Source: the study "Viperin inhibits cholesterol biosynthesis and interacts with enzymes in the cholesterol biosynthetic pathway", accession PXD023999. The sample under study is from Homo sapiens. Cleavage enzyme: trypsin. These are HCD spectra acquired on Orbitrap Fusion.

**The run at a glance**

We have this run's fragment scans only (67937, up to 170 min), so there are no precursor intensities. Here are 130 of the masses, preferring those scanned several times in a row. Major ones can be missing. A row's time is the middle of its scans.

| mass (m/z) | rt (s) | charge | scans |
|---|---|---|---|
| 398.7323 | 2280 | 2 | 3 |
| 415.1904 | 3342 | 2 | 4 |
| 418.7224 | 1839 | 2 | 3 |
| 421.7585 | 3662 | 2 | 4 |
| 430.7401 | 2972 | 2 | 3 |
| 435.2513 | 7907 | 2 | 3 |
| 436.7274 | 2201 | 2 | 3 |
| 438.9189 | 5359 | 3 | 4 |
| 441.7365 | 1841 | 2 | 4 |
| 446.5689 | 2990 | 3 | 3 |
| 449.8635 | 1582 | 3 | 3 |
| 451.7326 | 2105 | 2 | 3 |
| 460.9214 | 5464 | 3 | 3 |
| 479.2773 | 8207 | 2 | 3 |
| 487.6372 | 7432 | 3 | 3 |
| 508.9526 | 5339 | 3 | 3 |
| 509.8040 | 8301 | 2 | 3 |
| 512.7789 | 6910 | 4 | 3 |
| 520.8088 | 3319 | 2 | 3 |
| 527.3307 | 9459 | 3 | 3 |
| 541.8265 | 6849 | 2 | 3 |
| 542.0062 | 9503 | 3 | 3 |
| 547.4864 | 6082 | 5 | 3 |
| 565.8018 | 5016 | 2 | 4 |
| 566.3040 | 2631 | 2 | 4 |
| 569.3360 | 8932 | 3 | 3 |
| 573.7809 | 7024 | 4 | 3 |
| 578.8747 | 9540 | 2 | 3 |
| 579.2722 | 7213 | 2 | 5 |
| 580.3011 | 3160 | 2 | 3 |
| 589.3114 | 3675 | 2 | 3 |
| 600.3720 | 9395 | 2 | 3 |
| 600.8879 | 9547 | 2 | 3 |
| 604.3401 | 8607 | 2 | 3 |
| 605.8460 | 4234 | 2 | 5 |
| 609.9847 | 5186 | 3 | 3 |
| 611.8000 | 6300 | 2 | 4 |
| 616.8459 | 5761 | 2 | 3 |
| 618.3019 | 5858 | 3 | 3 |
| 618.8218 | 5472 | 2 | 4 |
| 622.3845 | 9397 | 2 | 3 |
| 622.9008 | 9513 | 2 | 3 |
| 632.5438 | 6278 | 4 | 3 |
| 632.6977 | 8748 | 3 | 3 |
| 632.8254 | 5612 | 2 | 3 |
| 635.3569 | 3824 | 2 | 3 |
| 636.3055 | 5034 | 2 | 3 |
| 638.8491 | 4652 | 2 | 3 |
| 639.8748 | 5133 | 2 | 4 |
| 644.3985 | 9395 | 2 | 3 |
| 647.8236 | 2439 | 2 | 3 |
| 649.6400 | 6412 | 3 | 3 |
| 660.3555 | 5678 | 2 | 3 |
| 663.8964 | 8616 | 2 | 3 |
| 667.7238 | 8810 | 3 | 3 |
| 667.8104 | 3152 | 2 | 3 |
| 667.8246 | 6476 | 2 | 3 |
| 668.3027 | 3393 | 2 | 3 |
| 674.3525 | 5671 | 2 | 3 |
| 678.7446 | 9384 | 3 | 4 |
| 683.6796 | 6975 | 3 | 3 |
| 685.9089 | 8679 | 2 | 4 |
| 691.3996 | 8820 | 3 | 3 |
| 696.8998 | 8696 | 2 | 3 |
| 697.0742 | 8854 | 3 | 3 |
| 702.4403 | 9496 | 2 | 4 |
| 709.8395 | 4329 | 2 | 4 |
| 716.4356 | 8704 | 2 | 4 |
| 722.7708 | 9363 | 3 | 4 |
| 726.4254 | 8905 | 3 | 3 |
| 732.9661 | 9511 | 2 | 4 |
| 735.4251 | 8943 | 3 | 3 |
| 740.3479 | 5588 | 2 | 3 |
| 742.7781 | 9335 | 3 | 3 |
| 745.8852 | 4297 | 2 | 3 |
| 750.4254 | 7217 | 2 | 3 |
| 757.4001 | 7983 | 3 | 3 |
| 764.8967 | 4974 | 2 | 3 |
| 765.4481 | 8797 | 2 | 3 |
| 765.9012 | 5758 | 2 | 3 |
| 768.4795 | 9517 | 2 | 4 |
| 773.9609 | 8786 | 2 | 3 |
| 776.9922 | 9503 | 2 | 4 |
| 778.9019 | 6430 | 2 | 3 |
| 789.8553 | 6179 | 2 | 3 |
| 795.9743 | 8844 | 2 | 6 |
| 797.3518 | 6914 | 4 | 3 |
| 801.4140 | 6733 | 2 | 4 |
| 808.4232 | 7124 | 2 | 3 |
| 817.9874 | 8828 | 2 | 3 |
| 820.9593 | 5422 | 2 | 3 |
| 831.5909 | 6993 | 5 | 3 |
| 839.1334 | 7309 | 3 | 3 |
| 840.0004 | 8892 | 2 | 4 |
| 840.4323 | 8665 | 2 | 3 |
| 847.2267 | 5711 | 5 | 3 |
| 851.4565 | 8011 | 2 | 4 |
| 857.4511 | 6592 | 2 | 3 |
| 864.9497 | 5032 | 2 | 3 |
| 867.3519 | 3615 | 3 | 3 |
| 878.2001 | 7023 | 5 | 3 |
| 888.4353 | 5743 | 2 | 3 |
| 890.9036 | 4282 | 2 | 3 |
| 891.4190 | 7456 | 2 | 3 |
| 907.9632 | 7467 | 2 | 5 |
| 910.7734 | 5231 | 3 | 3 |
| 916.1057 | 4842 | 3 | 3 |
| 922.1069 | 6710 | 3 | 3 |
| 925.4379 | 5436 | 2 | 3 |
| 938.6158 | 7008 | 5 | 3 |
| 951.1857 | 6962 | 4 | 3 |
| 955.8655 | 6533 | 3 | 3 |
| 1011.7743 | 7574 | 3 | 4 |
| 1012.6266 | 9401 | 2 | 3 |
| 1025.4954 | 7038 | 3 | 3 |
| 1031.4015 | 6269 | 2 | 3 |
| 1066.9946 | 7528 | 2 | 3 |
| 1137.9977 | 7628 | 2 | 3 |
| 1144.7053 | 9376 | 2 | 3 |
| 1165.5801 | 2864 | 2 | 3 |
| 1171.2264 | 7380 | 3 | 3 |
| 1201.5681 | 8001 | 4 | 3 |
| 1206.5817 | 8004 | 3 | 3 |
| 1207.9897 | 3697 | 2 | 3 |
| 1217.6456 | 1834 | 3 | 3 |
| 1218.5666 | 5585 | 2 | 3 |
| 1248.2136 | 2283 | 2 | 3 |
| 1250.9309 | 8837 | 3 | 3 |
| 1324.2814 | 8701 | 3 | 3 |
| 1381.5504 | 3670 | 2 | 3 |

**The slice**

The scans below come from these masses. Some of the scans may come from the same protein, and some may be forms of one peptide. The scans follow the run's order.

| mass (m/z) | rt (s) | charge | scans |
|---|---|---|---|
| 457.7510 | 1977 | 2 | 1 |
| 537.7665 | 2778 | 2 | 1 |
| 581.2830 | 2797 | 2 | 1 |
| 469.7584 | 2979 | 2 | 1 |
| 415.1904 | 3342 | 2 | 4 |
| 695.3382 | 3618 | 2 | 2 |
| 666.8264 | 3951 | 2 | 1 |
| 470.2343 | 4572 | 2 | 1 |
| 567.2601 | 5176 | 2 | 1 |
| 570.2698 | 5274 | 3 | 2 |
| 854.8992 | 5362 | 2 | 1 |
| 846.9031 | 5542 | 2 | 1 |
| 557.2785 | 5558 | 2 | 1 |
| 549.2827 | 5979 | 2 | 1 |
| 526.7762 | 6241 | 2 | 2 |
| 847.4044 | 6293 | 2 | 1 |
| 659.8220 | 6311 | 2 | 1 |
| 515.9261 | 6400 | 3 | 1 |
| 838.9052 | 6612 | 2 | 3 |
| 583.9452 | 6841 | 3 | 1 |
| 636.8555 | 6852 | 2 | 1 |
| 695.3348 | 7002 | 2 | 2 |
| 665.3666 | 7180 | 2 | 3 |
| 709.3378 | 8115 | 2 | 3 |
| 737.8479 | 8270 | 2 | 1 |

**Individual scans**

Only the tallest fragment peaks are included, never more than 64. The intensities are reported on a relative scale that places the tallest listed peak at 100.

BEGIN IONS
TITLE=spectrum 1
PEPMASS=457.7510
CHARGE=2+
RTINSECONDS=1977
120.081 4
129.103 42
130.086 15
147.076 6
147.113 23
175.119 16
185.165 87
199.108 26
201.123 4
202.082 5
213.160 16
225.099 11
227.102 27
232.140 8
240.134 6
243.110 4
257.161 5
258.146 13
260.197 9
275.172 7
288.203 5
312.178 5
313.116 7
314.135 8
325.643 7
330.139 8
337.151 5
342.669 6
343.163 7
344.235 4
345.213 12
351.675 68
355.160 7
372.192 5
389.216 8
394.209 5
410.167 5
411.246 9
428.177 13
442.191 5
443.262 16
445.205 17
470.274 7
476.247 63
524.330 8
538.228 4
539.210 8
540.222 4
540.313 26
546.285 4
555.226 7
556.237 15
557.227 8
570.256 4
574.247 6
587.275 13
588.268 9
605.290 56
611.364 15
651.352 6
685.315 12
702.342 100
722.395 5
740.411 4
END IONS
Identified fragments:
* 147.113 = y1
* 275.172 = y2
* 389.216 = y3
* 476.247 = y4
* 605.290 = y5
* 702.342 = y6
* 351.675 = y6^2+
* 213.160 = b2
* 129.103 = y1-H2O
* 130.086 = y1-NH3
* 257.161 = y2-H2O
* 258.146 = y2-NH3
* 372.192 = y3-NH3
* 587.275 = y5-H2O
* 588.268 = y5-NH3
* 685.315 = y6-NH3
* 342.669 = y6-H2O^2+
* 343.163 = y6-NH3^2+
* 185.165 = a2
* 199.108 = int PE-CO
* 202.082 = int SN
* 227.102 = int PE
* 243.110 = int NQ
* 314.135 = int PES
* 330.139 = int SNQ
* 428.177 = int PESN
* 556.237 = int PESNQ
Plausible peptides:
1. LVPESNQK (99%)
From: S-adenosylmethionine-dependent nucleotide dehydratase RSAD2 (RSAD2, Q8WXG1)

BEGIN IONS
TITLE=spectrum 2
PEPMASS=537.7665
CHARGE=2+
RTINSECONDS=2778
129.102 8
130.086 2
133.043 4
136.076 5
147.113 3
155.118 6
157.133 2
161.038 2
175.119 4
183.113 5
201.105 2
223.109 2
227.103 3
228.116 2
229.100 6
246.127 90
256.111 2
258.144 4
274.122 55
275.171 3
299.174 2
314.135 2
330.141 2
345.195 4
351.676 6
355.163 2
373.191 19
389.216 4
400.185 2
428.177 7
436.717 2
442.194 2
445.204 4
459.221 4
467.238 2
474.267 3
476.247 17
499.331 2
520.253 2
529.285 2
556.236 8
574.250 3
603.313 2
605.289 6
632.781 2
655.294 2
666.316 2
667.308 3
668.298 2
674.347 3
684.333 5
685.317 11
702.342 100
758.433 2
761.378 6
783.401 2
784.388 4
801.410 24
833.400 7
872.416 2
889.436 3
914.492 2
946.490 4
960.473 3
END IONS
Relative to scan 1, the neutral mass is about 160.03 Da heavier. The peaks in common include scan 1's y1, y2, y3, y4, y5, y6 and y6^2+. Moved by the same mass: that scan's b2 to 373.191 (b3 here).
Identified fragments:
* 147.113 = y1
* 275.171 = y2
* 389.216 = y3
* 476.247 = y4
* 605.289 = y5
* 702.342 = y6
* 351.676 = y6^2+
* 801.410 = y7
* 914.492 = y8
* 274.122 = b2
* 373.191 = b3
* 129.102 = y1-H2O
* 130.086 = y1-NH3
* 258.144 = y2-NH3
* 459.221 = y4-NH3
* 684.333 = y6-H2O
* 685.317 = y6-NH3
* 783.401 = y7-H2O
* 784.388 = y7-NH3
* 256.111 = b2-H2O
* 133.043 = a1
* 246.127 = a2
* 345.195 = a3
* 227.103 = int PE
* 314.135 = int PES
* 330.141 = int SNQ
* 428.177 = int PESN
* 556.236 = int PESNQ
Plausible peptides:
1. C[Carbamidomethyl]LVPESNQK (99%)
From: S-adenosylmethionine-dependent nucleotide dehydratase RSAD2 (RSAD2, Q8WXG1)

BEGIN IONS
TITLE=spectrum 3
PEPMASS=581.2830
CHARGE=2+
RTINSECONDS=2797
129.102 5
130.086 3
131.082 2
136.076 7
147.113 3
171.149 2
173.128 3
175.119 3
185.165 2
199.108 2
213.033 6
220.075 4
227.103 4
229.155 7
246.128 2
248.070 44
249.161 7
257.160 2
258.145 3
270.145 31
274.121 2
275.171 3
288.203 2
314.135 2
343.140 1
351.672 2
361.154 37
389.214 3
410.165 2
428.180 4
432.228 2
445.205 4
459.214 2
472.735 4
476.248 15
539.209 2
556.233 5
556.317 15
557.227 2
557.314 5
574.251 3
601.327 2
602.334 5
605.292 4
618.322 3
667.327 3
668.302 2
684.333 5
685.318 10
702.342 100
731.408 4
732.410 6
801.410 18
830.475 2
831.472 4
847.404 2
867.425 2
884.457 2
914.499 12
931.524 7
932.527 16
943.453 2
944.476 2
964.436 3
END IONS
Compared with scan 2, the neutral mass is about 87.03 Da heavier. Recurring here: scan 2's y2, y3, y4, y5, y6, y6^2+, y7 and y8. Shifted by that mass: scan 2's b2 to 361.154 (b3 here).
Identified fragments:
* 147.113 = y1
* 275.171 = y2
* 389.214 = y3
* 476.248 = y4
* 605.292 = y5
* 702.342 = y6
* 351.672 = y6^2+
* 801.410 = y7
* 914.499 = y8
* 248.070 = b2
* 361.154 = b3
* 129.102 = y1-H2O
* 130.086 = y1-NH3
* 257.160 = y2-H2O
* 258.145 = y2-NH3
* 684.333 = y6-H2O
* 685.318 = y6-NH3
* 343.140 = b3-H2O
* 668.302 = b6-H2O
* 220.075 = a2
* 199.108 = int PE-CO
* 227.103 = int PE
* 246.128 = int C[Carbamidomethyl]L-CO
* 274.121 = int C[Carbamidomethyl]L
* 314.135 = int PES
* 428.180 = int PESN
* 556.233 = int PESNQ
Plausible peptides:
1. SC[Carbamidomethyl]LVPESNQK (99%)
From: S-adenosylmethionine-dependent nucleotide dehydratase RSAD2 (RSAD2, Q8WXG1)

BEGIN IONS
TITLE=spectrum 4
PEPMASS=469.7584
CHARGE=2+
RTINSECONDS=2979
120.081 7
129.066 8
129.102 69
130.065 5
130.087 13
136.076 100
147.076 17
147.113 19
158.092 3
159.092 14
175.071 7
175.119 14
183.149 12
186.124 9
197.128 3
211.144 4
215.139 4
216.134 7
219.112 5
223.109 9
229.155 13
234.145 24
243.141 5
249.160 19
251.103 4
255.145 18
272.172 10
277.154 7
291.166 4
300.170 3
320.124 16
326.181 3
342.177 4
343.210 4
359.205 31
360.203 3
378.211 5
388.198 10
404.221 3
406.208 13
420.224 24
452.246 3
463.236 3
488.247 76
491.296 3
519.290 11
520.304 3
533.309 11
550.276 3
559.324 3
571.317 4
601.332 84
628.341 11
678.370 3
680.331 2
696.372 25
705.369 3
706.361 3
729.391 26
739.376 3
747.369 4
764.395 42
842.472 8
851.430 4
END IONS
Identified fragments:
* 147.113 = y1
* 234.145 = y2
* 420.224 = y3
* 533.309 = y4
* 696.372 = y5
* 406.208 = b4
* 519.290 = b5
* 705.369 = b6
* 129.102 = y1-H2O
* 130.087 = y1-NH3
* 216.134 = y2-H2O
* 404.221 = y6-NH3^2+
* 388.198 = b4-H2O
* 378.211 = a4
* 491.296 = a5
* 463.236 = int YIW
* 136.076 = immonium Y
* 159.092 = immonium W
Plausible peptides:
1. GGKYIWSK (99%)
From: S-adenosylmethionine-dependent nucleotide dehydratase RSAD2 (RSAD2, Q8WXG1)
Likely co-fragmented peptide: SSYLESPR (2+, m/z 469.73): b2 175.071, y1 175.119, y2 272.172, y3 359.205, y4 488.247, y5 601.332, y6 764.395, y7 851.430

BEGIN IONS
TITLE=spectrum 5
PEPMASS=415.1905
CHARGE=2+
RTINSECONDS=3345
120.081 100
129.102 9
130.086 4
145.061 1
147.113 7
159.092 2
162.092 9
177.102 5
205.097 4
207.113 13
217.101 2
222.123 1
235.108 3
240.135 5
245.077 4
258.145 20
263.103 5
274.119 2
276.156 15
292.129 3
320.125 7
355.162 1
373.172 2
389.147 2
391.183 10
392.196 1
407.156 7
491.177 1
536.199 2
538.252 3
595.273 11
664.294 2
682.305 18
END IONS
Identified fragments:
* 147.113 = y1
* 276.156 = y2
* 391.183 = y3
* 538.252 = y4
* 595.273 = y5
* 682.305 = y6
* 235.108 = b2
* 292.129 = b3
* 129.102 = y1-H2O
* 130.086 = y1-NH3
* 258.145 = y2-H2O
* 373.172 = y3-H2O
* 664.294 = y6-H2O
* 274.119 = b3-H2O
* 207.113 = a2
* 145.061 = int SG
* 177.102 = int GF-CO
* 205.097 = int GF
* 245.077 = int DE
* 263.103 = int FD
* 320.125 = int GFD
* 407.156 = int SGFD
* 120.081 = immonium F
Plausible peptides:
1. FSGFDEK (99%)
From: S-adenosylmethionine-dependent nucleotide dehydratase RSAD2 (RSAD2, Q8WXG1)

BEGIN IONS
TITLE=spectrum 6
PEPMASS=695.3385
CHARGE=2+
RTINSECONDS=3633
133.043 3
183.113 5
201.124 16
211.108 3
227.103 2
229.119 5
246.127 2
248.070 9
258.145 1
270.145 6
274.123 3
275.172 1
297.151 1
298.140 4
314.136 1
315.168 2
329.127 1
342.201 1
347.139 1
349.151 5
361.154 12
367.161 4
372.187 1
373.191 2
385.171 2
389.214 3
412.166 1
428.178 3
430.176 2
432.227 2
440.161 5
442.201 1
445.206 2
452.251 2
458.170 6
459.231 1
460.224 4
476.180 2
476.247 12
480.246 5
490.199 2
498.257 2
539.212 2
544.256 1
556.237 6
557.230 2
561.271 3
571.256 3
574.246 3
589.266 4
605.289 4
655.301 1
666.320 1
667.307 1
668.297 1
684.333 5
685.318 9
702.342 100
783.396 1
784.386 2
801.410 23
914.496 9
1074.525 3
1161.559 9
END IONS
Against scan 3, this peptide measures about 228.11 Da heavier. Recurring here: scan 3's y2, y3, y4, y5, y6, y7 and y8. Moved by the same mass: that scan's b2 to 476.180 (b4 here), b3 to 589.266 (b5 here).
Identified fragments:
* 275.172 = y2
* 389.214 = y3
* 476.247 = y4
* 605.289 = y5
* 702.342 = y6
* 801.410 = y7
* 914.496 = y8
* 1074.525 = y9
* 1161.559 = y10
* 229.119 = b2
* 476.180 = b4
* 589.266 = b5
* 258.145 = y2-NH3
* 372.187 = y3-NH3
* 684.333 = y6-H2O
* 685.318 = y6-NH3
* 783.396 = y7-H2O
* 784.386 = y7-NH3
* 211.108 = b2-H2O
* 298.140 = b3-H2O
* 458.170 = b4-H2O
* 571.256 = b5-H2O
* 201.124 = a2
* 561.271 = a5
* 227.103 = int PE
* 246.127 = int C[Carbamidomethyl]L-CO
* 248.070 = int SC[Carbamidomethyl]
* 274.123 = int C[Carbamidomethyl]L
* 314.136 = int PES
* 329.127 = int VSC[Carbamidomethyl]-H2O
* 347.139 = int VSC[Carbamidomethyl]
* 361.154 = int SC[Carbamidomethyl]L
* 373.191 = int C[Carbamidomethyl]LV
* 428.178 = int PESN
* 460.224 = int VSC[Carbamidomethyl]L
* 556.237 = int PESNQ
* 133.043 = immonium C(cam)
Plausible peptides:
1. EVSC[Carbamidomethyl]LVPESNQK (99%)
From: S-adenosylmethionine-dependent nucleotide dehydratase RSAD2 (RSAD2, Q8WXG1)

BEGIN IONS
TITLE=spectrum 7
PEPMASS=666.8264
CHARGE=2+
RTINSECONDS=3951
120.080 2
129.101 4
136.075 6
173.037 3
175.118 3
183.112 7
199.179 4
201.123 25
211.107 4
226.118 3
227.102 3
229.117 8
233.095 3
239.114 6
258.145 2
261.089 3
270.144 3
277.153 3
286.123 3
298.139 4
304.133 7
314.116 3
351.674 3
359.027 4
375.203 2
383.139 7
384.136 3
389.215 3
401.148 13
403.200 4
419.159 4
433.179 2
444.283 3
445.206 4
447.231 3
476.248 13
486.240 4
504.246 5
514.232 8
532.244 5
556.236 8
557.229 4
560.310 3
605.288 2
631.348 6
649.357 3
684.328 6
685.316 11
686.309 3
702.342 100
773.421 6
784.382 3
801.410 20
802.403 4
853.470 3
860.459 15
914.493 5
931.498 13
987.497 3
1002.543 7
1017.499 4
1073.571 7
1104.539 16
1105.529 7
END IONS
Against scan 6, this peptide measures about 57.02 Da lighter. The peaks in common include scan 6's b2, y3, y4, y5, y6, y7 and y8. Shifted by that mass: scan 6's b4 to 419.159, b5 to 532.244, y9 to 1017.499, y10 to 1104.539.
Identified fragments:
* 389.215 = y3
* 476.248 = y4
* 605.288 = y5
* 702.342 = y6
* 351.674 = y6^2+
* 801.410 = y7
* 914.493 = y8
* 1017.499 = y9
* 1104.539 = y10
* 229.117 = b2
* 419.159 = b4
* 532.244 = b5
* 129.101 = y1-H2O
* 258.145 = y2-NH3
* 684.328 = y6-H2O
* 685.316 = y6-NH3
* 784.382 = y7-NH3
* 211.107 = b2-H2O
* 298.139 = b3-H2O
* 401.148 = b4-H2O
* 514.232 = b5-H2O
* 201.123 = a2
* 504.246 = a5
* 227.102 = int PE
* 286.123 = int SCL-H2O
* 304.133 = int SCL
* 403.200 = int VSCL
* 556.236 = int PESNQ
Plausible peptides:
1. EVSCLVPESNQK (99%)
From: S-adenosylmethionine-dependent nucleotide dehydratase RSAD2 (RSAD2, Q8WXG1)

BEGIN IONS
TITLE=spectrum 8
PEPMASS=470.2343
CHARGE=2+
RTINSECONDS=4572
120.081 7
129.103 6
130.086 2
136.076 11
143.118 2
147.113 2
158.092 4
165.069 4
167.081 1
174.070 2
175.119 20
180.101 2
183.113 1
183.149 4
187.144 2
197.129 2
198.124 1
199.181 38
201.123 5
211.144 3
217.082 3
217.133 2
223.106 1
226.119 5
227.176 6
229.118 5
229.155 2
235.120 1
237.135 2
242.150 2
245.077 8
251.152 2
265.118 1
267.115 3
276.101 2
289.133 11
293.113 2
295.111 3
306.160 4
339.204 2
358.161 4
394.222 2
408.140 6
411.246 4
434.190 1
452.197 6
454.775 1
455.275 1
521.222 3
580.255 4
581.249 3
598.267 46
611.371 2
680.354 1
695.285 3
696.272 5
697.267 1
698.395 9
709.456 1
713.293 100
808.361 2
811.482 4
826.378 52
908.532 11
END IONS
Identified fragments:
* 175.119 = y1
* 306.160 = y2
* 598.267 = y4
* 713.293 = y5
* 826.378 = y6
* 227.176 = b2
* 158.092 = y1-NH3
* 289.133 = y2-NH3
* 452.197 = y3-NH3
* 580.255 = y4-H2O
* 695.285 = y5-H2O
* 696.272 = y5-NH3
* 808.361 = y6-H2O
* 199.181 = a2
* 201.123 = int LD-CO
* 217.082 = int DE-CO
* 229.118 = int LD
* 245.077 = int DE
* 265.118 = int EY-CO
* 267.115 = int YM-CO
* 293.113 = int EY
* 295.111 = int YM
* 358.161 = int LDE
* 408.140 = int DEY
* 521.222 = int LDEY
* 136.076 = immonium Y
Plausible peptides:
1. ILDEYMR (99%)
From: S-adenosylmethionine-dependent nucleotide dehydratase RSAD2 (RSAD2, Q8WXG1)

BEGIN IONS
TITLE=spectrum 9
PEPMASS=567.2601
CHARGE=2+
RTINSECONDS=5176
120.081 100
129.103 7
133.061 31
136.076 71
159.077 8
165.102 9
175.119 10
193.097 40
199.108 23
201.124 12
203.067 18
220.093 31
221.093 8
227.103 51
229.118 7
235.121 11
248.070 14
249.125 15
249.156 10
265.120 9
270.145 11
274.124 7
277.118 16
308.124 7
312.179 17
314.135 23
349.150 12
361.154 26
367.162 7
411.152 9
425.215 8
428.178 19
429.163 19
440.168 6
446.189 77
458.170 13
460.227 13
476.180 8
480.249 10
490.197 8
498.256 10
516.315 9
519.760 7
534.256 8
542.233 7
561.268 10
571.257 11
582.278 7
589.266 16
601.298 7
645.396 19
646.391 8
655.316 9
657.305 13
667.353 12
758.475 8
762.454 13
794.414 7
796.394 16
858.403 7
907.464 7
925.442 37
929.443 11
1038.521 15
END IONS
Against scan 6, this peptide measures about 256.16 Da lighter. The peaks in common include that scan's b2, b4 and b5. Shifted by that mass: scan 6's y3 to 133.061 (y1 here), y4 to 220.093 (y2 here), y6 to 446.189 (y4 here).
Identified fragments:
* 133.061 = y1
* 220.093 = y2
* 446.189 = y4
* 229.118 = b2
* 476.180 = b4
* 589.266 = b5
* 203.067 = y2-NH3
* 428.178 = y4-H2O
* 429.163 = y4-NH3
* 458.170 = b4-H2O
* 571.257 = b5-H2O
* 201.124 = a2
* 561.268 = a5
* 314.135 = int PES
* 361.154 = int SC[Carbamidomethyl]L
Plausible peptides:
1. EVSC[Carbamidomethyl]LVPESN (99%)
From: S-adenosylmethionine-dependent nucleotide dehydratase RSAD2 (RSAD2, Q8WXG1)

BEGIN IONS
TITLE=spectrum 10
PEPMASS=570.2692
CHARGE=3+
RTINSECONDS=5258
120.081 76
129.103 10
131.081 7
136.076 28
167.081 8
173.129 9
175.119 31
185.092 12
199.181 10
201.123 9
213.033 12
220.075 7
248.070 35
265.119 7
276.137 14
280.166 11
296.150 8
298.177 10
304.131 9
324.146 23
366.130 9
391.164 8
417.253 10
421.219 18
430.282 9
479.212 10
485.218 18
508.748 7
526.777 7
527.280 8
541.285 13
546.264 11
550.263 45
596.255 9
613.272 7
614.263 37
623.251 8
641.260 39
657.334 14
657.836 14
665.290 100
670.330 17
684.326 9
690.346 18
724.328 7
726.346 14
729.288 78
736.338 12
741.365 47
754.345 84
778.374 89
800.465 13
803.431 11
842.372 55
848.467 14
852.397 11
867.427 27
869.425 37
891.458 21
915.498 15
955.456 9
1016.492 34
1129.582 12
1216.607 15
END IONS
Identified fragments:
* 175.119 = y1
* 485.218 = y3
* 614.263 = y4
* 729.288 = y5
* 842.372 = y6
* 955.456 = y7
* 276.137 = b2
* 391.164 = b3
* 641.260 = b5
* 754.345 = b6
* 867.427 = b7
* 421.219 = y3-CH4SO
* 550.263 = y4-CH4SO
* 596.255 = y4-H2O
* 665.290 = y5-CH4SO
* 778.374 = y6-CH4SO
* 891.458 = y7-CH4SO
* 623.251 = b5-H2O
* 690.346 = b6-CH4SO
* 736.338 = b6-H2O
* 803.431 = b7-CH4SO
* 726.346 = a6
* 366.130 = int DSY
* 479.212 = int DSYL
* 136.076 = immonium Y
Plausible peptides:
1. M[Oxidation]KDSYLILDEYM[Oxidation]R (99%)
From: S-adenosylmethionine-dependent nucleotide dehydratase RSAD2 (RSAD2, Q8WXG1)

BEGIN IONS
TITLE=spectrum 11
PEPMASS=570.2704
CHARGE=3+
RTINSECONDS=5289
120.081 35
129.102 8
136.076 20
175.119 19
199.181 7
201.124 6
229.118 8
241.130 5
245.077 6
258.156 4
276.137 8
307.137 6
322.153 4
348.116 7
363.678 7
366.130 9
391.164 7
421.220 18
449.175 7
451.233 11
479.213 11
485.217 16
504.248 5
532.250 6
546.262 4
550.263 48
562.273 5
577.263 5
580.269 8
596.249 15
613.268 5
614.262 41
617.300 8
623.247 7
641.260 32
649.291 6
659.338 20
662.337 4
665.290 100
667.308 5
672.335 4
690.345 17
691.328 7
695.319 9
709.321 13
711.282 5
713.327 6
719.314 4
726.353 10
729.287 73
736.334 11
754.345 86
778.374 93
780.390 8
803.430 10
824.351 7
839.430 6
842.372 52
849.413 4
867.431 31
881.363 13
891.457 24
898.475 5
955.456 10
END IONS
Same precursor as scan 10. Recurring here: scan 10's b6, b7, y1, y3, y4, y5, y6 and y7.
Identified fragments:
* 175.119 = y1
* 322.153 = y2
* 485.217 = y3
* 614.262 = y4
* 729.287 = y5
* 842.372 = y6
* 955.456 = y7
* 276.137 = b2
* 391.164 = b3
* 641.260 = b5
* 754.345 = b6
* 867.431 = b7
* 258.156 = y2-CH4SO
* 421.220 = y3-CH4SO
* 550.263 = y4-CH4SO
* 596.249 = y4-H2O
* 665.290 = y5-CH4SO
* 711.282 = y5-H2O
* 778.374 = y6-CH4SO
* 891.457 = y7-CH4SO
* 577.263 = b5-CH4SO
* 623.247 = b5-H2O
* 690.345 = b6-CH4SO
* 736.334 = b6-H2O
* 803.430 = b7-CH4SO
* 849.413 = b7-H2O
* 613.268 = a5
* 726.353 = a6
* 839.430 = a7
* 201.124 = int LD-CO
* 229.118 = int LD
* 245.077 = int DE
* 366.130 = int DSY
* 479.213 = int DSYL
* 136.076 = immonium Y
Plausible peptides:
1. M[Oxidation]KDSYLILDEYM[Oxidation]R (99%)
From: S-adenosylmethionine-dependent nucleotide dehydratase RSAD2 (RSAD2, Q8WXG1)

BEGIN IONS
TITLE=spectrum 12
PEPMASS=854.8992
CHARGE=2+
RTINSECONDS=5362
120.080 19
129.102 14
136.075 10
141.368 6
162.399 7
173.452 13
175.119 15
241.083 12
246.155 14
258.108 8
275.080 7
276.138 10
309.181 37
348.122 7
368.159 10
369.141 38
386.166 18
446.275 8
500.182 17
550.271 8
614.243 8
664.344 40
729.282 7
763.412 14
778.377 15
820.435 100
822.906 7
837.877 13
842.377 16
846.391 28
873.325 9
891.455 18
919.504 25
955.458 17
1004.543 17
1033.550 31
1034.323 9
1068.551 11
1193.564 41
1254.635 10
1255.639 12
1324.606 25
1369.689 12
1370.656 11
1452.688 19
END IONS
Same neutral mass as scan 10, at another charge, but 2 min later. Shared peaks include that scan's b2, y1, y5, y6 and y7.
Identified fragments:
* 175.119 = y1
* 729.282 = y5
* 842.377 = y6
* 955.458 = y7
* 1068.551 = y8
* 276.138 = b2
* 778.377 = y6-CH4SO
* 891.455 = y7-CH4SO
* 1004.543 = y8-CH4SO
* 1254.635 = y10-CH4SO
* 822.906 = parent-CH4SO^2+
* 846.391 = parent-NH3^2+
* 136.075 = immonium Y
* 1255.639 = y10-CH4SO M+1
Plausible peptides:
1. M[Oxidation]KDSYLILDEYM[Oxidation]R (90%)
From: S-adenosylmethionine-dependent nucleotide dehydratase RSAD2 (RSAD2, Q8WXG1)
Likely co-fragmented peptide: QEQMC[Carbamidomethyl]NVGVSMGLTR (2+, m/z 855.40): b2 258.108, b3 386.166, y4 446.275, y6 664.344, y7 763.412, y8 820.435, y9 919.504, y10 1033.550

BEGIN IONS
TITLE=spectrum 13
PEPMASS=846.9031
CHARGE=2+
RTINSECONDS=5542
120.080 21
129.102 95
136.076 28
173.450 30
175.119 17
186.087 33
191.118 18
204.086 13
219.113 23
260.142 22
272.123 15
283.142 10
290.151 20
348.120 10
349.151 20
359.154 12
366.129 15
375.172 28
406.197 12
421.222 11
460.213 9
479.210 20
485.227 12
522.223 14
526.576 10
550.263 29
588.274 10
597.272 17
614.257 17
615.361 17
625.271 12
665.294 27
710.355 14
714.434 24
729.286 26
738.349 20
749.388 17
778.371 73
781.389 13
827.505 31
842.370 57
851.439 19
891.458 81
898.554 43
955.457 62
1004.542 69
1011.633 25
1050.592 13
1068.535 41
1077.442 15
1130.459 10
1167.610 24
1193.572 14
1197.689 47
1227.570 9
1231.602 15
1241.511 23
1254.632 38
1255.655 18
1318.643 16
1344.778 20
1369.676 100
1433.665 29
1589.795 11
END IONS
Relative to scan 12, the neutral mass is about 15.99 Da lighter. Recurring here: scan 12's y1, y5, y6, y7 and y8. Shifted by that mass: that scan's b2 to 260.142.
Identified fragments:
* 175.119 = y1
* 485.227 = y3
* 614.257 = y4
* 729.286 = y5
* 842.370 = y6
* 955.457 = y7
* 1068.535 = y8
* 1231.602 = y9
* 1318.643 = y10
* 1433.665 = y11
* 781.389 = y12^2+
* 260.142 = b2
* 375.172 = b3
* 625.271 = b5
* 738.349 = b6
* 851.439 = b7
* 421.222 = y3-CH4SO
* 550.263 = y4-CH4SO
* 665.294 = y5-CH4SO
* 778.371 = y6-CH4SO
* 891.458 = y7-CH4SO
* 1004.542 = y8-CH4SO
* 1167.610 = y9-CH4SO
* 1254.632 = y10-CH4SO
* 749.388 = y12-CH4SO^2+
* 597.272 = a5
* 710.355 = a6
* 348.120 = int DSY-H2O
* 366.129 = int DSY
* 479.210 = int DSYL
* 136.076 = immonium Y
Plausible peptides:
1. MKDSYLILDEYM[Oxidation]R (99%)
From: S-adenosylmethionine-dependent nucleotide dehydratase RSAD2 (RSAD2, Q8WXG1)

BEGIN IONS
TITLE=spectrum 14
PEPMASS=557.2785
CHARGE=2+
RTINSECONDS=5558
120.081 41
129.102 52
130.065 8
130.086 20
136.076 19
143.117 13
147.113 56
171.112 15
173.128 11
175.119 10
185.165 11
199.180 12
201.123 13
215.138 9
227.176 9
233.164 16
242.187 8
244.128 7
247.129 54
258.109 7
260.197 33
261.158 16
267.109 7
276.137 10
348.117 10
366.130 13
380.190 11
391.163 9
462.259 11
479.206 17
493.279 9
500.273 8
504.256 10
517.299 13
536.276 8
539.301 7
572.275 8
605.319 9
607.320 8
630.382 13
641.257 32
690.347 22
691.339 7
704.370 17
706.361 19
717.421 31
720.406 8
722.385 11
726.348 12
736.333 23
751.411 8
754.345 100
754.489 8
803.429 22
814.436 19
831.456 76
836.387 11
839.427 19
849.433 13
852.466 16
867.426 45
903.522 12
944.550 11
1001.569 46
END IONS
Relative to scan 10, this peptide measures about 595.24 Da lighter. Shared peaks include scan 10's b2, b3, b5, b6 and b7. Shifted by that mass: that scan's y6 to 247.129 (y2 here).
Identified fragments:
* 247.129 = y2
* 276.137 = b2
* 391.163 = b3
* 641.257 = b5
* 754.345 = b6
* 867.426 = b7
* 690.347 = b6-CH4SO
* 736.333 = b6-H2O
* 803.429 = b7-CH4SO
* 726.348 = a6
* 839.427 = a7
* 348.117 = int DSY-H2O
* 366.130 = int DSY
* 136.076 = immonium Y
Plausible peptides:
1. M[Oxidation]KDSYLILD (98%)
From: S-adenosylmethionine-dependent nucleotide dehydratase RSAD2 (RSAD2, Q8WXG1)

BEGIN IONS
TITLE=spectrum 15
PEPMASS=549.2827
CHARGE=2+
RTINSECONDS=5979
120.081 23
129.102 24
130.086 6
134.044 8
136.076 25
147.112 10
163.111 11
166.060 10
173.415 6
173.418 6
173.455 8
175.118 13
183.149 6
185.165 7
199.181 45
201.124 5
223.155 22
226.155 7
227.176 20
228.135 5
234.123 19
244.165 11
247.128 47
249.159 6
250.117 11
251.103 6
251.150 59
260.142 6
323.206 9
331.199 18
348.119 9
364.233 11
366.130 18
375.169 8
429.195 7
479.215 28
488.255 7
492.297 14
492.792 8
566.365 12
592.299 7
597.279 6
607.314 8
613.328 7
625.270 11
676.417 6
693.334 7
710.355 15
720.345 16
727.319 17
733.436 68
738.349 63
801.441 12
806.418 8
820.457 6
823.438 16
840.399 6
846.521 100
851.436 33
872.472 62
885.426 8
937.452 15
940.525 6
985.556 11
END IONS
Compared with scan 14, this peptide measures about 15.99 Da lighter. The peaks in common include that scan's y2. Shifted by that mass: that scan's b2 to 260.142, b3 to 375.169, b5 to 625.270, b6 to 738.349, b7 to 851.436.
Identified fragments:
* 134.044 = y1
* 247.128 = y2
* 260.142 = b2
* 375.169 = b3
* 625.270 = b5
* 738.349 = b6
* 851.436 = b7
* 720.345 = b6-H2O
* 710.355 = a6
* 823.438 = a7
* 136.076 = immonium Y
Plausible peptides:
1. MKDSYLILD (99%)
From: S-adenosylmethionine-dependent nucleotide dehydratase RSAD2 (RSAD2, Q8WXG1)

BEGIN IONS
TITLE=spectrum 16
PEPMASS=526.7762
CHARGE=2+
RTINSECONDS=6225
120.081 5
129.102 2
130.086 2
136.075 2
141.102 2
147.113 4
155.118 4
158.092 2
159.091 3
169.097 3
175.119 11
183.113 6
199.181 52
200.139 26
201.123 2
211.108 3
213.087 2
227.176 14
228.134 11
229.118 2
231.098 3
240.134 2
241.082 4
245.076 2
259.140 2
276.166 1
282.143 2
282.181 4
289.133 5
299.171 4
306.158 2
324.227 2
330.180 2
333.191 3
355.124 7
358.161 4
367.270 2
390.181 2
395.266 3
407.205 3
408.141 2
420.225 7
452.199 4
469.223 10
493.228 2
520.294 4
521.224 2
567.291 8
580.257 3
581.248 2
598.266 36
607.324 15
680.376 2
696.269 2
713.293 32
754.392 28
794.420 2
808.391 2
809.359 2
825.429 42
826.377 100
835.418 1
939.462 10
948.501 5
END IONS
Against scan 8, this peptide measures about 113.08 Da heavier. Shared peaks include that scan's b2, y1, y2, y4, y5 and y6.
Identified fragments:
* 175.119 = y1
* 306.158 = y2
* 469.223 = y3
* 598.266 = y4
* 713.293 = y5
* 826.377 = y6
* 939.462 = y7
* 227.176 = b2
* 158.092 = y1-NH3
* 289.133 = y2-NH3
* 452.199 = y3-NH3
* 580.257 = y4-H2O
* 696.269 = y5-NH3
* 199.181 = a2
* 201.123 = int LD-CO
* 229.118 = int LD
* 245.076 = int DE
* 358.161 = int LDE
* 408.141 = int DEY
* 521.224 = int LDEY
* 136.075 = immonium Y
Plausible peptides:
1. LILDEYMR (99%)
From: S-adenosylmethionine-dependent nucleotide dehydratase RSAD2 (RSAD2, Q8WXG1)

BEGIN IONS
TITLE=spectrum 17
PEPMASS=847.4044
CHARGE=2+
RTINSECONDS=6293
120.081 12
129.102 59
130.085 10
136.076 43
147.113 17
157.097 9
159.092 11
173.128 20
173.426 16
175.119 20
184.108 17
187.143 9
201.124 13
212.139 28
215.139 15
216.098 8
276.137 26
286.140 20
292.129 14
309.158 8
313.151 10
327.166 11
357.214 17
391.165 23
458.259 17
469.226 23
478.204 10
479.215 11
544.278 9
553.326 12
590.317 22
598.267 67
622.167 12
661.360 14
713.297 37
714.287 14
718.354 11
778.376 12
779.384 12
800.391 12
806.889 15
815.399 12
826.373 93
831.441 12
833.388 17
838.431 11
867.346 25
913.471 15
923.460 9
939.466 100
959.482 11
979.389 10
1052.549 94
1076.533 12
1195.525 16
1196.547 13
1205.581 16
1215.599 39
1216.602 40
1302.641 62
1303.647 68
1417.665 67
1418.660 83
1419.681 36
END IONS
Identified fragments:
* 175.119 = y1
* 469.226 = y3
* 598.267 = y4
* 713.297 = y5
* 826.373 = y6
* 939.466 = y7
* 1052.549 = y8
* 1215.599 = y9
* 1302.641 = y10
* 1417.665 = y11
* 276.137 = b2
* 391.165 = b3
* 478.204 = b4
* 212.139 = b2-CH4SO
* 327.166 = b3-CH4SO
* 479.215 = int DSYL
* 136.076 = immonium Y
* 1216.602 = y9 M+1
* 1303.647 = y10 M+1
* 1418.660 = y11 M+1
Plausible peptides:
1. M[Oxidation]KDSYLILDEYMR as its M+1 isotope (99%)
From: S-adenosylmethionine-dependent nucleotide dehydratase RSAD2 (RSAD2, Q8WXG1)

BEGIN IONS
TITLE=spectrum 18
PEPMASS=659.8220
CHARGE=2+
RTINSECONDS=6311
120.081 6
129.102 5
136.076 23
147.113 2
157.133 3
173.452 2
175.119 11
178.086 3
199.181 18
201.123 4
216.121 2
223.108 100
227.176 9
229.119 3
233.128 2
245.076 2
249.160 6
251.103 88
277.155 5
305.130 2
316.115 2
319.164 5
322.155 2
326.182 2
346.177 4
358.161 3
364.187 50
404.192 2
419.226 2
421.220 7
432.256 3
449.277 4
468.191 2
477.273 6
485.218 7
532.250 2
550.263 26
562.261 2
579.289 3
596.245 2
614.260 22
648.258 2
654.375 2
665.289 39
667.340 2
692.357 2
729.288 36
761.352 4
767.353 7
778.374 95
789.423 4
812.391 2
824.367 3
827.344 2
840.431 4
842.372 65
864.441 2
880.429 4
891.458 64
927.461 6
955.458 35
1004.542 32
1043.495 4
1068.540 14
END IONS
Against scan 13, this peptide measures about 374.16 Da lighter. Shared peaks include scan 13's y1, y3, y4, y5, y6, y7 and y8. Moved by the same mass: scan 13's b5 to 251.103 (b2 here), b6 to 364.187 (b3 here), b7 to 477.273 (b4 here).
Identified fragments:
* 175.119 = y1
* 322.155 = y2
* 485.218 = y3
* 614.260 = y4
* 729.288 = y5
* 842.372 = y6
* 955.458 = y7
* 1068.540 = y8
* 251.103 = b2
* 364.187 = b3
* 477.273 = b4
* 305.130 = y2-NH3
* 421.220 = y3-CH4SO
* 468.191 = y3-NH3
* 550.263 = y4-CH4SO
* 596.245 = y4-H2O
* 665.289 = y5-CH4SO
* 778.374 = y6-CH4SO
* 824.367 = y6-H2O
* 891.458 = y7-CH4SO
* 1004.542 = y8-CH4SO
* 346.177 = b3-H2O
* 223.108 = a2
* 449.277 = a4
* 199.181 = int LI-CO
* 201.123 = int LD-CO
* 227.176 = int LI
* 229.119 = int LD
* 245.076 = int DE
* 249.160 = int YL-CO
* 277.155 = int YL
* 358.161 = int LDE
* 136.076 = immonium Y
Plausible peptides:
1. SYLILDEYM[Oxidation]R (99%)
From: S-adenosylmethionine-dependent nucleotide dehydratase RSAD2 (RSAD2, Q8WXG1)

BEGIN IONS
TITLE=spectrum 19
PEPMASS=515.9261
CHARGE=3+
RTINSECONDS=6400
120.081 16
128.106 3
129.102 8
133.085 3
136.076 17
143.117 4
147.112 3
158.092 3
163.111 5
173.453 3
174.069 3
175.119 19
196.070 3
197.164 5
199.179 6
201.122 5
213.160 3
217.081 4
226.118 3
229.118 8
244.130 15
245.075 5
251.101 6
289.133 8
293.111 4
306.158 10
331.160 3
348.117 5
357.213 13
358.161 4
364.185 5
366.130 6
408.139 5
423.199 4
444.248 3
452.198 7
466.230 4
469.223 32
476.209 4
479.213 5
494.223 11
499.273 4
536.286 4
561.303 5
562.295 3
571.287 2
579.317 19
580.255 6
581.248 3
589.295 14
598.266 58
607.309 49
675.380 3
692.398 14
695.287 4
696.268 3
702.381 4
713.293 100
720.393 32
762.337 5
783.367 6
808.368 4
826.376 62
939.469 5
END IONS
Against scan 16, the neutral mass is about 493.22 Da heavier. Shared peaks include scan 16's y1, y2, y3, y4, y5, y6 and y7. Shifted by that mass: scan 16's b2 to 720.393 (b6 here).
Identified fragments:
* 175.119 = y1
* 306.158 = y2
* 469.223 = y3
* 598.266 = y4
* 713.293 = y5
* 826.376 = y6
* 939.469 = y7
* 244.130 = b2
* 331.160 = b3
* 494.223 = b4
* 607.309 = b5
* 720.393 = b6
* 158.092 = y1-NH3
* 289.133 = y2-NH3
* 452.198 = y3-NH3
* 580.255 = y4-H2O
* 695.287 = y5-H2O
* 696.268 = y5-NH3
* 808.368 = y6-H2O
* 226.118 = b2-H2O
* 589.295 = b5-H2O
* 702.381 = b6-H2O
* 466.230 = a4
* 579.317 = a5
* 692.398 = a6
* 201.122 = int LD-CO
* 217.081 = int DE-CO
* 229.118 = int LD
* 245.075 = int DE
* 251.101 = int SY
* 293.111 = int EY
* 348.117 = int DSY-H2O
* 358.161 = int LDE
* 364.185 = int SYL
* 366.130 = int DSY
* 408.139 = int DEY
* 479.213 = int DSYL
* 136.076 = immonium Y
Plausible peptides:
1. KDSYLILDEYMR (99%)
From: S-adenosylmethionine-dependent nucleotide dehydratase RSAD2 (RSAD2, Q8WXG1)

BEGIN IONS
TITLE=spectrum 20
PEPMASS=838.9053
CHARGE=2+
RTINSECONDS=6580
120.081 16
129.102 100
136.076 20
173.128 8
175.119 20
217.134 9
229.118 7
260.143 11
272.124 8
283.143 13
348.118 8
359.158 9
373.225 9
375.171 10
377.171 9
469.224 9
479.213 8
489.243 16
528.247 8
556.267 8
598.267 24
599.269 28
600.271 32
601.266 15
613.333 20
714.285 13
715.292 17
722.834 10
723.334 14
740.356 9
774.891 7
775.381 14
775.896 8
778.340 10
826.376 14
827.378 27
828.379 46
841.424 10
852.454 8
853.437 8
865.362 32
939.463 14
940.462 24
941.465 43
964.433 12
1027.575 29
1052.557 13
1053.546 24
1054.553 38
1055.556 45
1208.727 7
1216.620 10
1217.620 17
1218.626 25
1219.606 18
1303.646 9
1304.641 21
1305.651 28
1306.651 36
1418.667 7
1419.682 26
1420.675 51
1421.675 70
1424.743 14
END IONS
Relative to scan 13, this peptide measures about 16.00 Da lighter. Recurring here: that scan's b2, b3 and y1. Moved by the same mass: that scan's y3 to 469.224, y4 to 598.267, y6 to 826.376, y7 to 939.463, y8 to 1052.557.
Identified fragments:
* 175.119 = y1
* 469.224 = y3
* 598.267 = y4
* 826.376 = y6
* 939.463 = y7
* 1052.557 = y8
* 260.143 = b2
* 375.171 = b3
* 136.076 = immonium Y
Plausible peptides:
1. MKDSYLILDEYMR (90%)
From: S-adenosylmethionine-dependent nucleotide dehydratase RSAD2 (RSAD2, Q8WXG1)

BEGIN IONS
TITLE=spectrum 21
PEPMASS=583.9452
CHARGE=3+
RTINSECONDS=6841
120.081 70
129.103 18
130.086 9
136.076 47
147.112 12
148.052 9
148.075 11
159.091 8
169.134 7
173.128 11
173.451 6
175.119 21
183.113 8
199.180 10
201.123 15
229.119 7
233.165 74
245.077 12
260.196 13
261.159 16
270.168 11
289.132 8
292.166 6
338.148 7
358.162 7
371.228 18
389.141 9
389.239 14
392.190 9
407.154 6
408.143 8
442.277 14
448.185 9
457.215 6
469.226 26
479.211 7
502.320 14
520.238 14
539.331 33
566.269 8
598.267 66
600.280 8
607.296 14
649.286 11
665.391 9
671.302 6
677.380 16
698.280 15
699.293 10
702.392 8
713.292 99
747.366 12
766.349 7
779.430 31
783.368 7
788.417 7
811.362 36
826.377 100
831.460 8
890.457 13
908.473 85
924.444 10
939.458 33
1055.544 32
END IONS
Against scan 20, the neutral mass is about 73.02 Da heavier. Shared peaks include that scan's y1, y3, y4, y6 and y7. Moved by the same mass: that scan's b3 to 448.185.
Identified fragments:
* 175.119 = y1
* 469.226 = y3
* 598.267 = y4
* 713.292 = y5
* 826.377 = y6
* 939.458 = y7
* 448.185 = b3
* 698.280 = b5
* 811.362 = b6
* 924.444 = b7
* 289.132 = y2-NH3
* 747.366 = b6-CH4SO
* 783.368 = a6
* 358.162 = int LDE
* 408.143 = int DEY
* 479.211 = int DSYL
* 136.076 = immonium Y
Plausible peptides:
1. [Carbamidomethyl]-M[Oxidation]KDSYLILDEYMR (70%)
From: S-adenosylmethionine-dependent nucleotide dehydratase RSAD2 (RSAD2, Q8WXG1), if the peptide is right

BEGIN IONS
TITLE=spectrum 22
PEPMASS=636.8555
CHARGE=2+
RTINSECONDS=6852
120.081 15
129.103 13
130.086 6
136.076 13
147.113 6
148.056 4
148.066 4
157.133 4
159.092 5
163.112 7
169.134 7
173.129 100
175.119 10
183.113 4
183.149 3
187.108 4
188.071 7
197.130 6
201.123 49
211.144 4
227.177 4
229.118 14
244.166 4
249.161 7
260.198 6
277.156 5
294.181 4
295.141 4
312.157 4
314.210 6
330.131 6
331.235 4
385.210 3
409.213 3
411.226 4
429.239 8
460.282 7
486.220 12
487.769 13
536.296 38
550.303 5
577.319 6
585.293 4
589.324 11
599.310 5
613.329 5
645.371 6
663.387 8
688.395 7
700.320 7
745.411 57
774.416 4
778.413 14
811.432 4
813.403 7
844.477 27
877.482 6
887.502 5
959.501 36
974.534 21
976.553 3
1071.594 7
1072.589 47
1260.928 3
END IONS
Identified fragments:
* 147.113 = y1
* 260.198 = y2
* 331.235 = y3
* 460.282 = y4
* 589.324 = y5
* 688.395 = y6
* 745.411 = y7
* 844.477 = y8
* 959.501 = y9
* 1072.589 = y10
* 201.123 = b2
* 314.210 = b3
* 429.239 = b4
* 129.103 = y1-H2O
* 130.086 = y1-NH3
* 183.113 = b2-H2O
* 411.226 = b4-H2O
* 173.129 = a2
* 227.177 = int IL
* 229.118 = int LD
* 330.131 = int EEA
* 385.210 = int LDVG
Plausible peptides:
1. SILDVGVEEAIK (99%)
From: S-adenosylmethionine-dependent nucleotide dehydratase RSAD2 (RSAD2, Q8WXG1)

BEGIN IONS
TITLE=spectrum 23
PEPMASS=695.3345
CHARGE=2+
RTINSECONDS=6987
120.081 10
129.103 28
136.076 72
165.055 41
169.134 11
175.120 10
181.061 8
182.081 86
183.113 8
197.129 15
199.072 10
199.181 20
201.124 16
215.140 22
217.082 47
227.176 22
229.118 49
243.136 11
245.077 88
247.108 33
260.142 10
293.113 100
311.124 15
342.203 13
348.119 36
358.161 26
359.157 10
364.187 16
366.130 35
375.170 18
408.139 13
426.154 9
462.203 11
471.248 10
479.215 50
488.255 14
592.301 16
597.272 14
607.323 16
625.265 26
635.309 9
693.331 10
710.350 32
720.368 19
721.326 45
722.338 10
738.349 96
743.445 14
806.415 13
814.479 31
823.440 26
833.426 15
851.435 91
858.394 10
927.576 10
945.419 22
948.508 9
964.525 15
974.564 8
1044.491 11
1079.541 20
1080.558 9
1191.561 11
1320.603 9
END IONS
Against scan 20, the neutral mass is about 287.14 Da lighter. The peaks in common include scan 20's b2 and b3. Shifted by that mass: scan 20's y3 to 182.081 (y1 here), y4 to 311.124 (y2 here).
Identified fragments:
* 182.081 = y1
* 311.124 = y2
* 426.154 = y3
* 260.142 = b2
* 375.170 = b3
* 462.203 = b4
* 625.265 = b5
* 738.349 = b6
* 851.435 = b7
* 964.525 = b8
* 1079.541 = b9
* 293.113 = y2-H2O
* 408.139 = y3-H2O
* 721.326 = b6-NH3
* 833.426 = b7-H2O
* 1191.561 = b10-NH3
* 597.272 = a5
* 823.440 = a7
* 199.181 = int LI-CO
* 201.124 = int LD-CO
* 217.082 = int DE-CO
* 227.176 = int LI
* 229.118 = int LD
* 245.077 = int DE
* 342.203 = int ILD
* 348.119 = int DSY-H2O
* 358.161 = int LDE
* 364.187 = int SYL
* 366.130 = int DSY
* 471.248 = int ILDE
* 479.215 = int DSYL
* 136.076 = immonium Y
Plausible peptides:
1. MKDSYLILDEY (99%)
From: S-adenosylmethionine-dependent nucleotide dehydratase RSAD2 (RSAD2, Q8WXG1)

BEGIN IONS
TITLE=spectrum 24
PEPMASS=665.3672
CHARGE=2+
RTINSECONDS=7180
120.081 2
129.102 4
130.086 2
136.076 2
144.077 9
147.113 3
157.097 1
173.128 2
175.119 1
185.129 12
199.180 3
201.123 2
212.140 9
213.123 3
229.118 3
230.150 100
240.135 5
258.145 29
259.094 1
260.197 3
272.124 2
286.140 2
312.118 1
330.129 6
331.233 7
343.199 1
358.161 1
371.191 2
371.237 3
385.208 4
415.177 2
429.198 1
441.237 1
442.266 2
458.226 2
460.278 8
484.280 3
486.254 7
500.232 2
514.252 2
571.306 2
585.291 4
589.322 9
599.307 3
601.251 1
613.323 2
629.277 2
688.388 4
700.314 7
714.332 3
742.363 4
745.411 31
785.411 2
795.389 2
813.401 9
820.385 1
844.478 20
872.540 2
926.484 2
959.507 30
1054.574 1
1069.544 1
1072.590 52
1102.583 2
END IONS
Against scan 22, this peptide measures about 57.02 Da heavier. Recurring here: that scan's y3, y4, y5, y6, y7, y8, y9 and y10. Shifted by that mass: scan 22's b2 to 258.145, b4 to 486.254.
Identified fragments:
* 147.113 = y1
* 260.197 = y2
* 331.233 = y3
* 460.278 = y4
* 589.322 = y5
* 688.388 = y6
* 745.411 = y7
* 844.478 = y8
* 959.507 = y9
* 1072.590 = y10
* 258.145 = b2
* 486.254 = b4
* 129.102 = y1-H2O
* 130.086 = y1-NH3
* 442.266 = y4-H2O
* 571.306 = y5-H2O
* 1054.574 = y10-H2O
* 240.135 = b2-H2O
* 230.150 = a2
* 157.097 = int VG
* 185.129 = int AI
* 201.123 = int LD-CO
* 229.118 = int LD
* 259.094 = int EE
* 272.124 = int DVG
* 286.140 = int GVE
* 312.118 = int EEA-H2O
* 330.129 = int EEA
* 358.161 = int VEE
* 371.191 = int DVGV
* 385.208 = int LDVG
* 429.198 = int VEEA
Plausible peptides:
1. [Carbamidomethyl]-SILDVGVEEAIK (60%)
From: S-adenosylmethionine-dependent nucleotide dehydratase RSAD2 (RSAD2, Q8WXG1), if the peptide is right

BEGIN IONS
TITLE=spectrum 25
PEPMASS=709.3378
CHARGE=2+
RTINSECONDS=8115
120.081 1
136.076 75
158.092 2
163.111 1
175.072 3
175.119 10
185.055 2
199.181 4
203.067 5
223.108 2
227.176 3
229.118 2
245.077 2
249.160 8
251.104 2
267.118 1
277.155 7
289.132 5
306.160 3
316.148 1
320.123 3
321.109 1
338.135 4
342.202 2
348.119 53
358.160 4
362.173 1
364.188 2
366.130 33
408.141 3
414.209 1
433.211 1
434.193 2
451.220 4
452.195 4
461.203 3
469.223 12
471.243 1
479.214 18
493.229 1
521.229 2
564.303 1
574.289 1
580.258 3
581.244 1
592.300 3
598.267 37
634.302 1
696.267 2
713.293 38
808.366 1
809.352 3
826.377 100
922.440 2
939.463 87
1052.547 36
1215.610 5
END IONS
Against scan 19, this peptide measures about 128.10 Da lighter. Shared peaks include that scan's y1, y2, y3, y4, y5, y6 and y7. Moved by the same mass: scan 19's b3 to 203.067 (b2 here), b4 to 366.130 (b3 here), b5 to 479.214 (b4 here), b6 to 592.300 (b5 here).
Identified fragments:
* 175.119 = y1
* 306.160 = y2
* 469.223 = y3
* 598.267 = y4
* 713.293 = y5
* 826.377 = y6
* 939.463 = y7
* 1052.547 = y8
* 1215.610 = y9
* 203.067 = b2
* 366.130 = b3
* 479.214 = b4
* 592.300 = b5
* 158.092 = y1-NH3
* 289.132 = y2-NH3
* 452.195 = y3-NH3
* 580.258 = y4-H2O
* 581.244 = y4-NH3
* 696.267 = y5-NH3
* 808.366 = y6-H2O
* 809.352 = y6-NH3
* 922.440 = y7-NH3
* 185.055 = b2-H2O
* 348.119 = b3-H2O
* 461.203 = b4-H2O
* 574.289 = b5-H2O
* 175.072 = a2
* 338.135 = a3
* 451.220 = a4
* 564.303 = a5
* 199.181 = int LI-CO
* 223.108 = int SY-CO
* 227.176 = int LI
* 229.118 = int LD
* 245.077 = int DE
* 249.160 = int YL-CO
* 251.104 = int SY
* 277.155 = int YL
* 342.202 = int ILD
* 358.160 = int LDE
* 364.188 = int SYL
* 408.141 = int DEY
* 471.243 = int ILDE
* 521.229 = int LDEY
* 136.076 = immonium Y
Plausible peptides:
1. DSYLILDEYMR (99%)
From: S-adenosylmethionine-dependent nucleotide dehydratase RSAD2 (RSAD2, Q8WXG1)

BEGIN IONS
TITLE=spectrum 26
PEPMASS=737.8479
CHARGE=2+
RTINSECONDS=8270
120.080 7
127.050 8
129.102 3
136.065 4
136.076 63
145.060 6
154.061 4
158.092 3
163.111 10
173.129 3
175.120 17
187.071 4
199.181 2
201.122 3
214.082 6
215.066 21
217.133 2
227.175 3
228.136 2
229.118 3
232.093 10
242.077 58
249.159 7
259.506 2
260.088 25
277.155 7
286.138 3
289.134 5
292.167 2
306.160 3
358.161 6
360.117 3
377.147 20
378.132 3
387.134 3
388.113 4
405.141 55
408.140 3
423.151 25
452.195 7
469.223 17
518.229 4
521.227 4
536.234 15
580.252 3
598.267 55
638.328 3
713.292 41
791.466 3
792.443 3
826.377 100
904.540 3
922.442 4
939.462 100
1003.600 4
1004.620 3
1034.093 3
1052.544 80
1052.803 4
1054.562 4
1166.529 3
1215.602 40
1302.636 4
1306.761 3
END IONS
Against scan 25, the neutral mass is about 57.02 Da heavier. Recurring here: that scan's y2, y3, y4, y5, y6, y7, y8 and y9. Moved by the same mass: that scan's b2 to 260.088, b3 to 423.151, b4 to 536.234.
Identified fragments:
* 175.120 = y1
* 306.160 = y2
* 469.223 = y3
* 598.267 = y4
* 713.292 = y5
* 826.377 = y6
* 939.462 = y7
* 1052.544 = y8
* 1215.602 = y9
* 1302.636 = y10
* 260.088 = b2
* 423.151 = b3
* 536.234 = b4
* 158.092 = y1-NH3
* 289.134 = y2-NH3
* 452.195 = y3-NH3
* 580.252 = y4-H2O
* 922.442 = y7-NH3
* 242.077 = b2-H2O
* 405.141 = b3-H2O
* 518.229 = b4-H2O
* 145.060 = a1
* 232.093 = a2
* 199.181 = int LI-CO
* 201.122 = int LD-CO
* 227.175 = int LI
* 229.118 = int LD
* 249.159 = int YL-CO
* 277.155 = int YL
* 358.161 = int LDE
* 408.140 = int DEY
* 521.227 = int LDEY
* 136.076 = immonium Y
Plausible peptides:
1. [Carbamidomethyl]-DSYLILDEYMR (90%)
From: S-adenosylmethionine-dependent nucleotide dehydratase RSAD2 (RSAD2, Q8WXG1)

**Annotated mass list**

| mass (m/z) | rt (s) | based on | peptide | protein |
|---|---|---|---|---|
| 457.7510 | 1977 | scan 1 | LVPESNQK | RSAD2 |
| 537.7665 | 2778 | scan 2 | C[Carbamidomethyl]LVPESNQK | RSAD2 |
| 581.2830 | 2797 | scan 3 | SC[Carbamidomethyl]LVPESNQK | RSAD2 |
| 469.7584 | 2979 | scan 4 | GGKYIWSK | RSAD2 |
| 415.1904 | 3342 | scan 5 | FSGFDEK | RSAD2 |
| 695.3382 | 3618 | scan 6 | EVSC[Carbamidomethyl]LVPESNQK | RSAD2 |
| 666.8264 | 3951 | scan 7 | EVSCLVPESNQK | RSAD2 |
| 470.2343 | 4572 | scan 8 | ILDEYMR | RSAD2 |
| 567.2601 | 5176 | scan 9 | EVSC[Carbamidomethyl]LVPESN | RSAD2 |
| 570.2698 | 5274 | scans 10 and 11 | M[Oxidation]KDSYLILDEYM[Oxidation]R | RSAD2 |
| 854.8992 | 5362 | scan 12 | M[Oxidation]KDSYLILDEYM[Oxidation]R | RSAD2 |
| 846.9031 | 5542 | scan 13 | MKDSYLILDEYM[Oxidation]R | RSAD2 |
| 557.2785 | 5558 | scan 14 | M[Oxidation]KDSYLILD | RSAD2 |
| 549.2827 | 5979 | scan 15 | MKDSYLILD | RSAD2 |
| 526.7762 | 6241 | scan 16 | LILDEYMR | RSAD2 |
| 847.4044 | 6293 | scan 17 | M[Oxidation]KDSYLILDEYMR as its M+1 isotope | RSAD2 |
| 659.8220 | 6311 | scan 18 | SYLILDEYM[Oxidation]R | RSAD2 |
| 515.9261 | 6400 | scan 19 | KDSYLILDEYMR | RSAD2 |
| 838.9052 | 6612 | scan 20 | MKDSYLILDEYMR | RSAD2 |
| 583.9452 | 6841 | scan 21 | [Carbamidomethyl]-M[Oxidation]KDSYLILDEYMR (uncertain) | RSAD2, if the peptide is right |
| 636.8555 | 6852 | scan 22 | SILDVGVEEAIK | RSAD2 |
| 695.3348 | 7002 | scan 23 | MKDSYLILDEY | RSAD2 |
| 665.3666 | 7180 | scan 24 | [Carbamidomethyl]-SILDVGVEEAIK (uncertain) | RSAD2, if the peptide is right |
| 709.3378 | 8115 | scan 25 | DSYLILDEYMR | RSAD2 |
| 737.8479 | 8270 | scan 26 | [Carbamidomethyl]-DSYLILDEYMR | RSAD2 |

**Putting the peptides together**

- Scans 1, 2, 3, 4, 5, 6, 7, 8, 9, 10, 11, 12, 13, 14, 15, 16, 17, 18, 19, 20, 22, 23, 25 and 26: 16 peptides of S-adenosylmethionine-dependent nucleotide dehydratase RSAD2 (RSAD2, Q8WXG1). These scans cover residues 285-309, 323-341 and 347-354 of its 361 residues. Scans 21 and 24 may belong here too.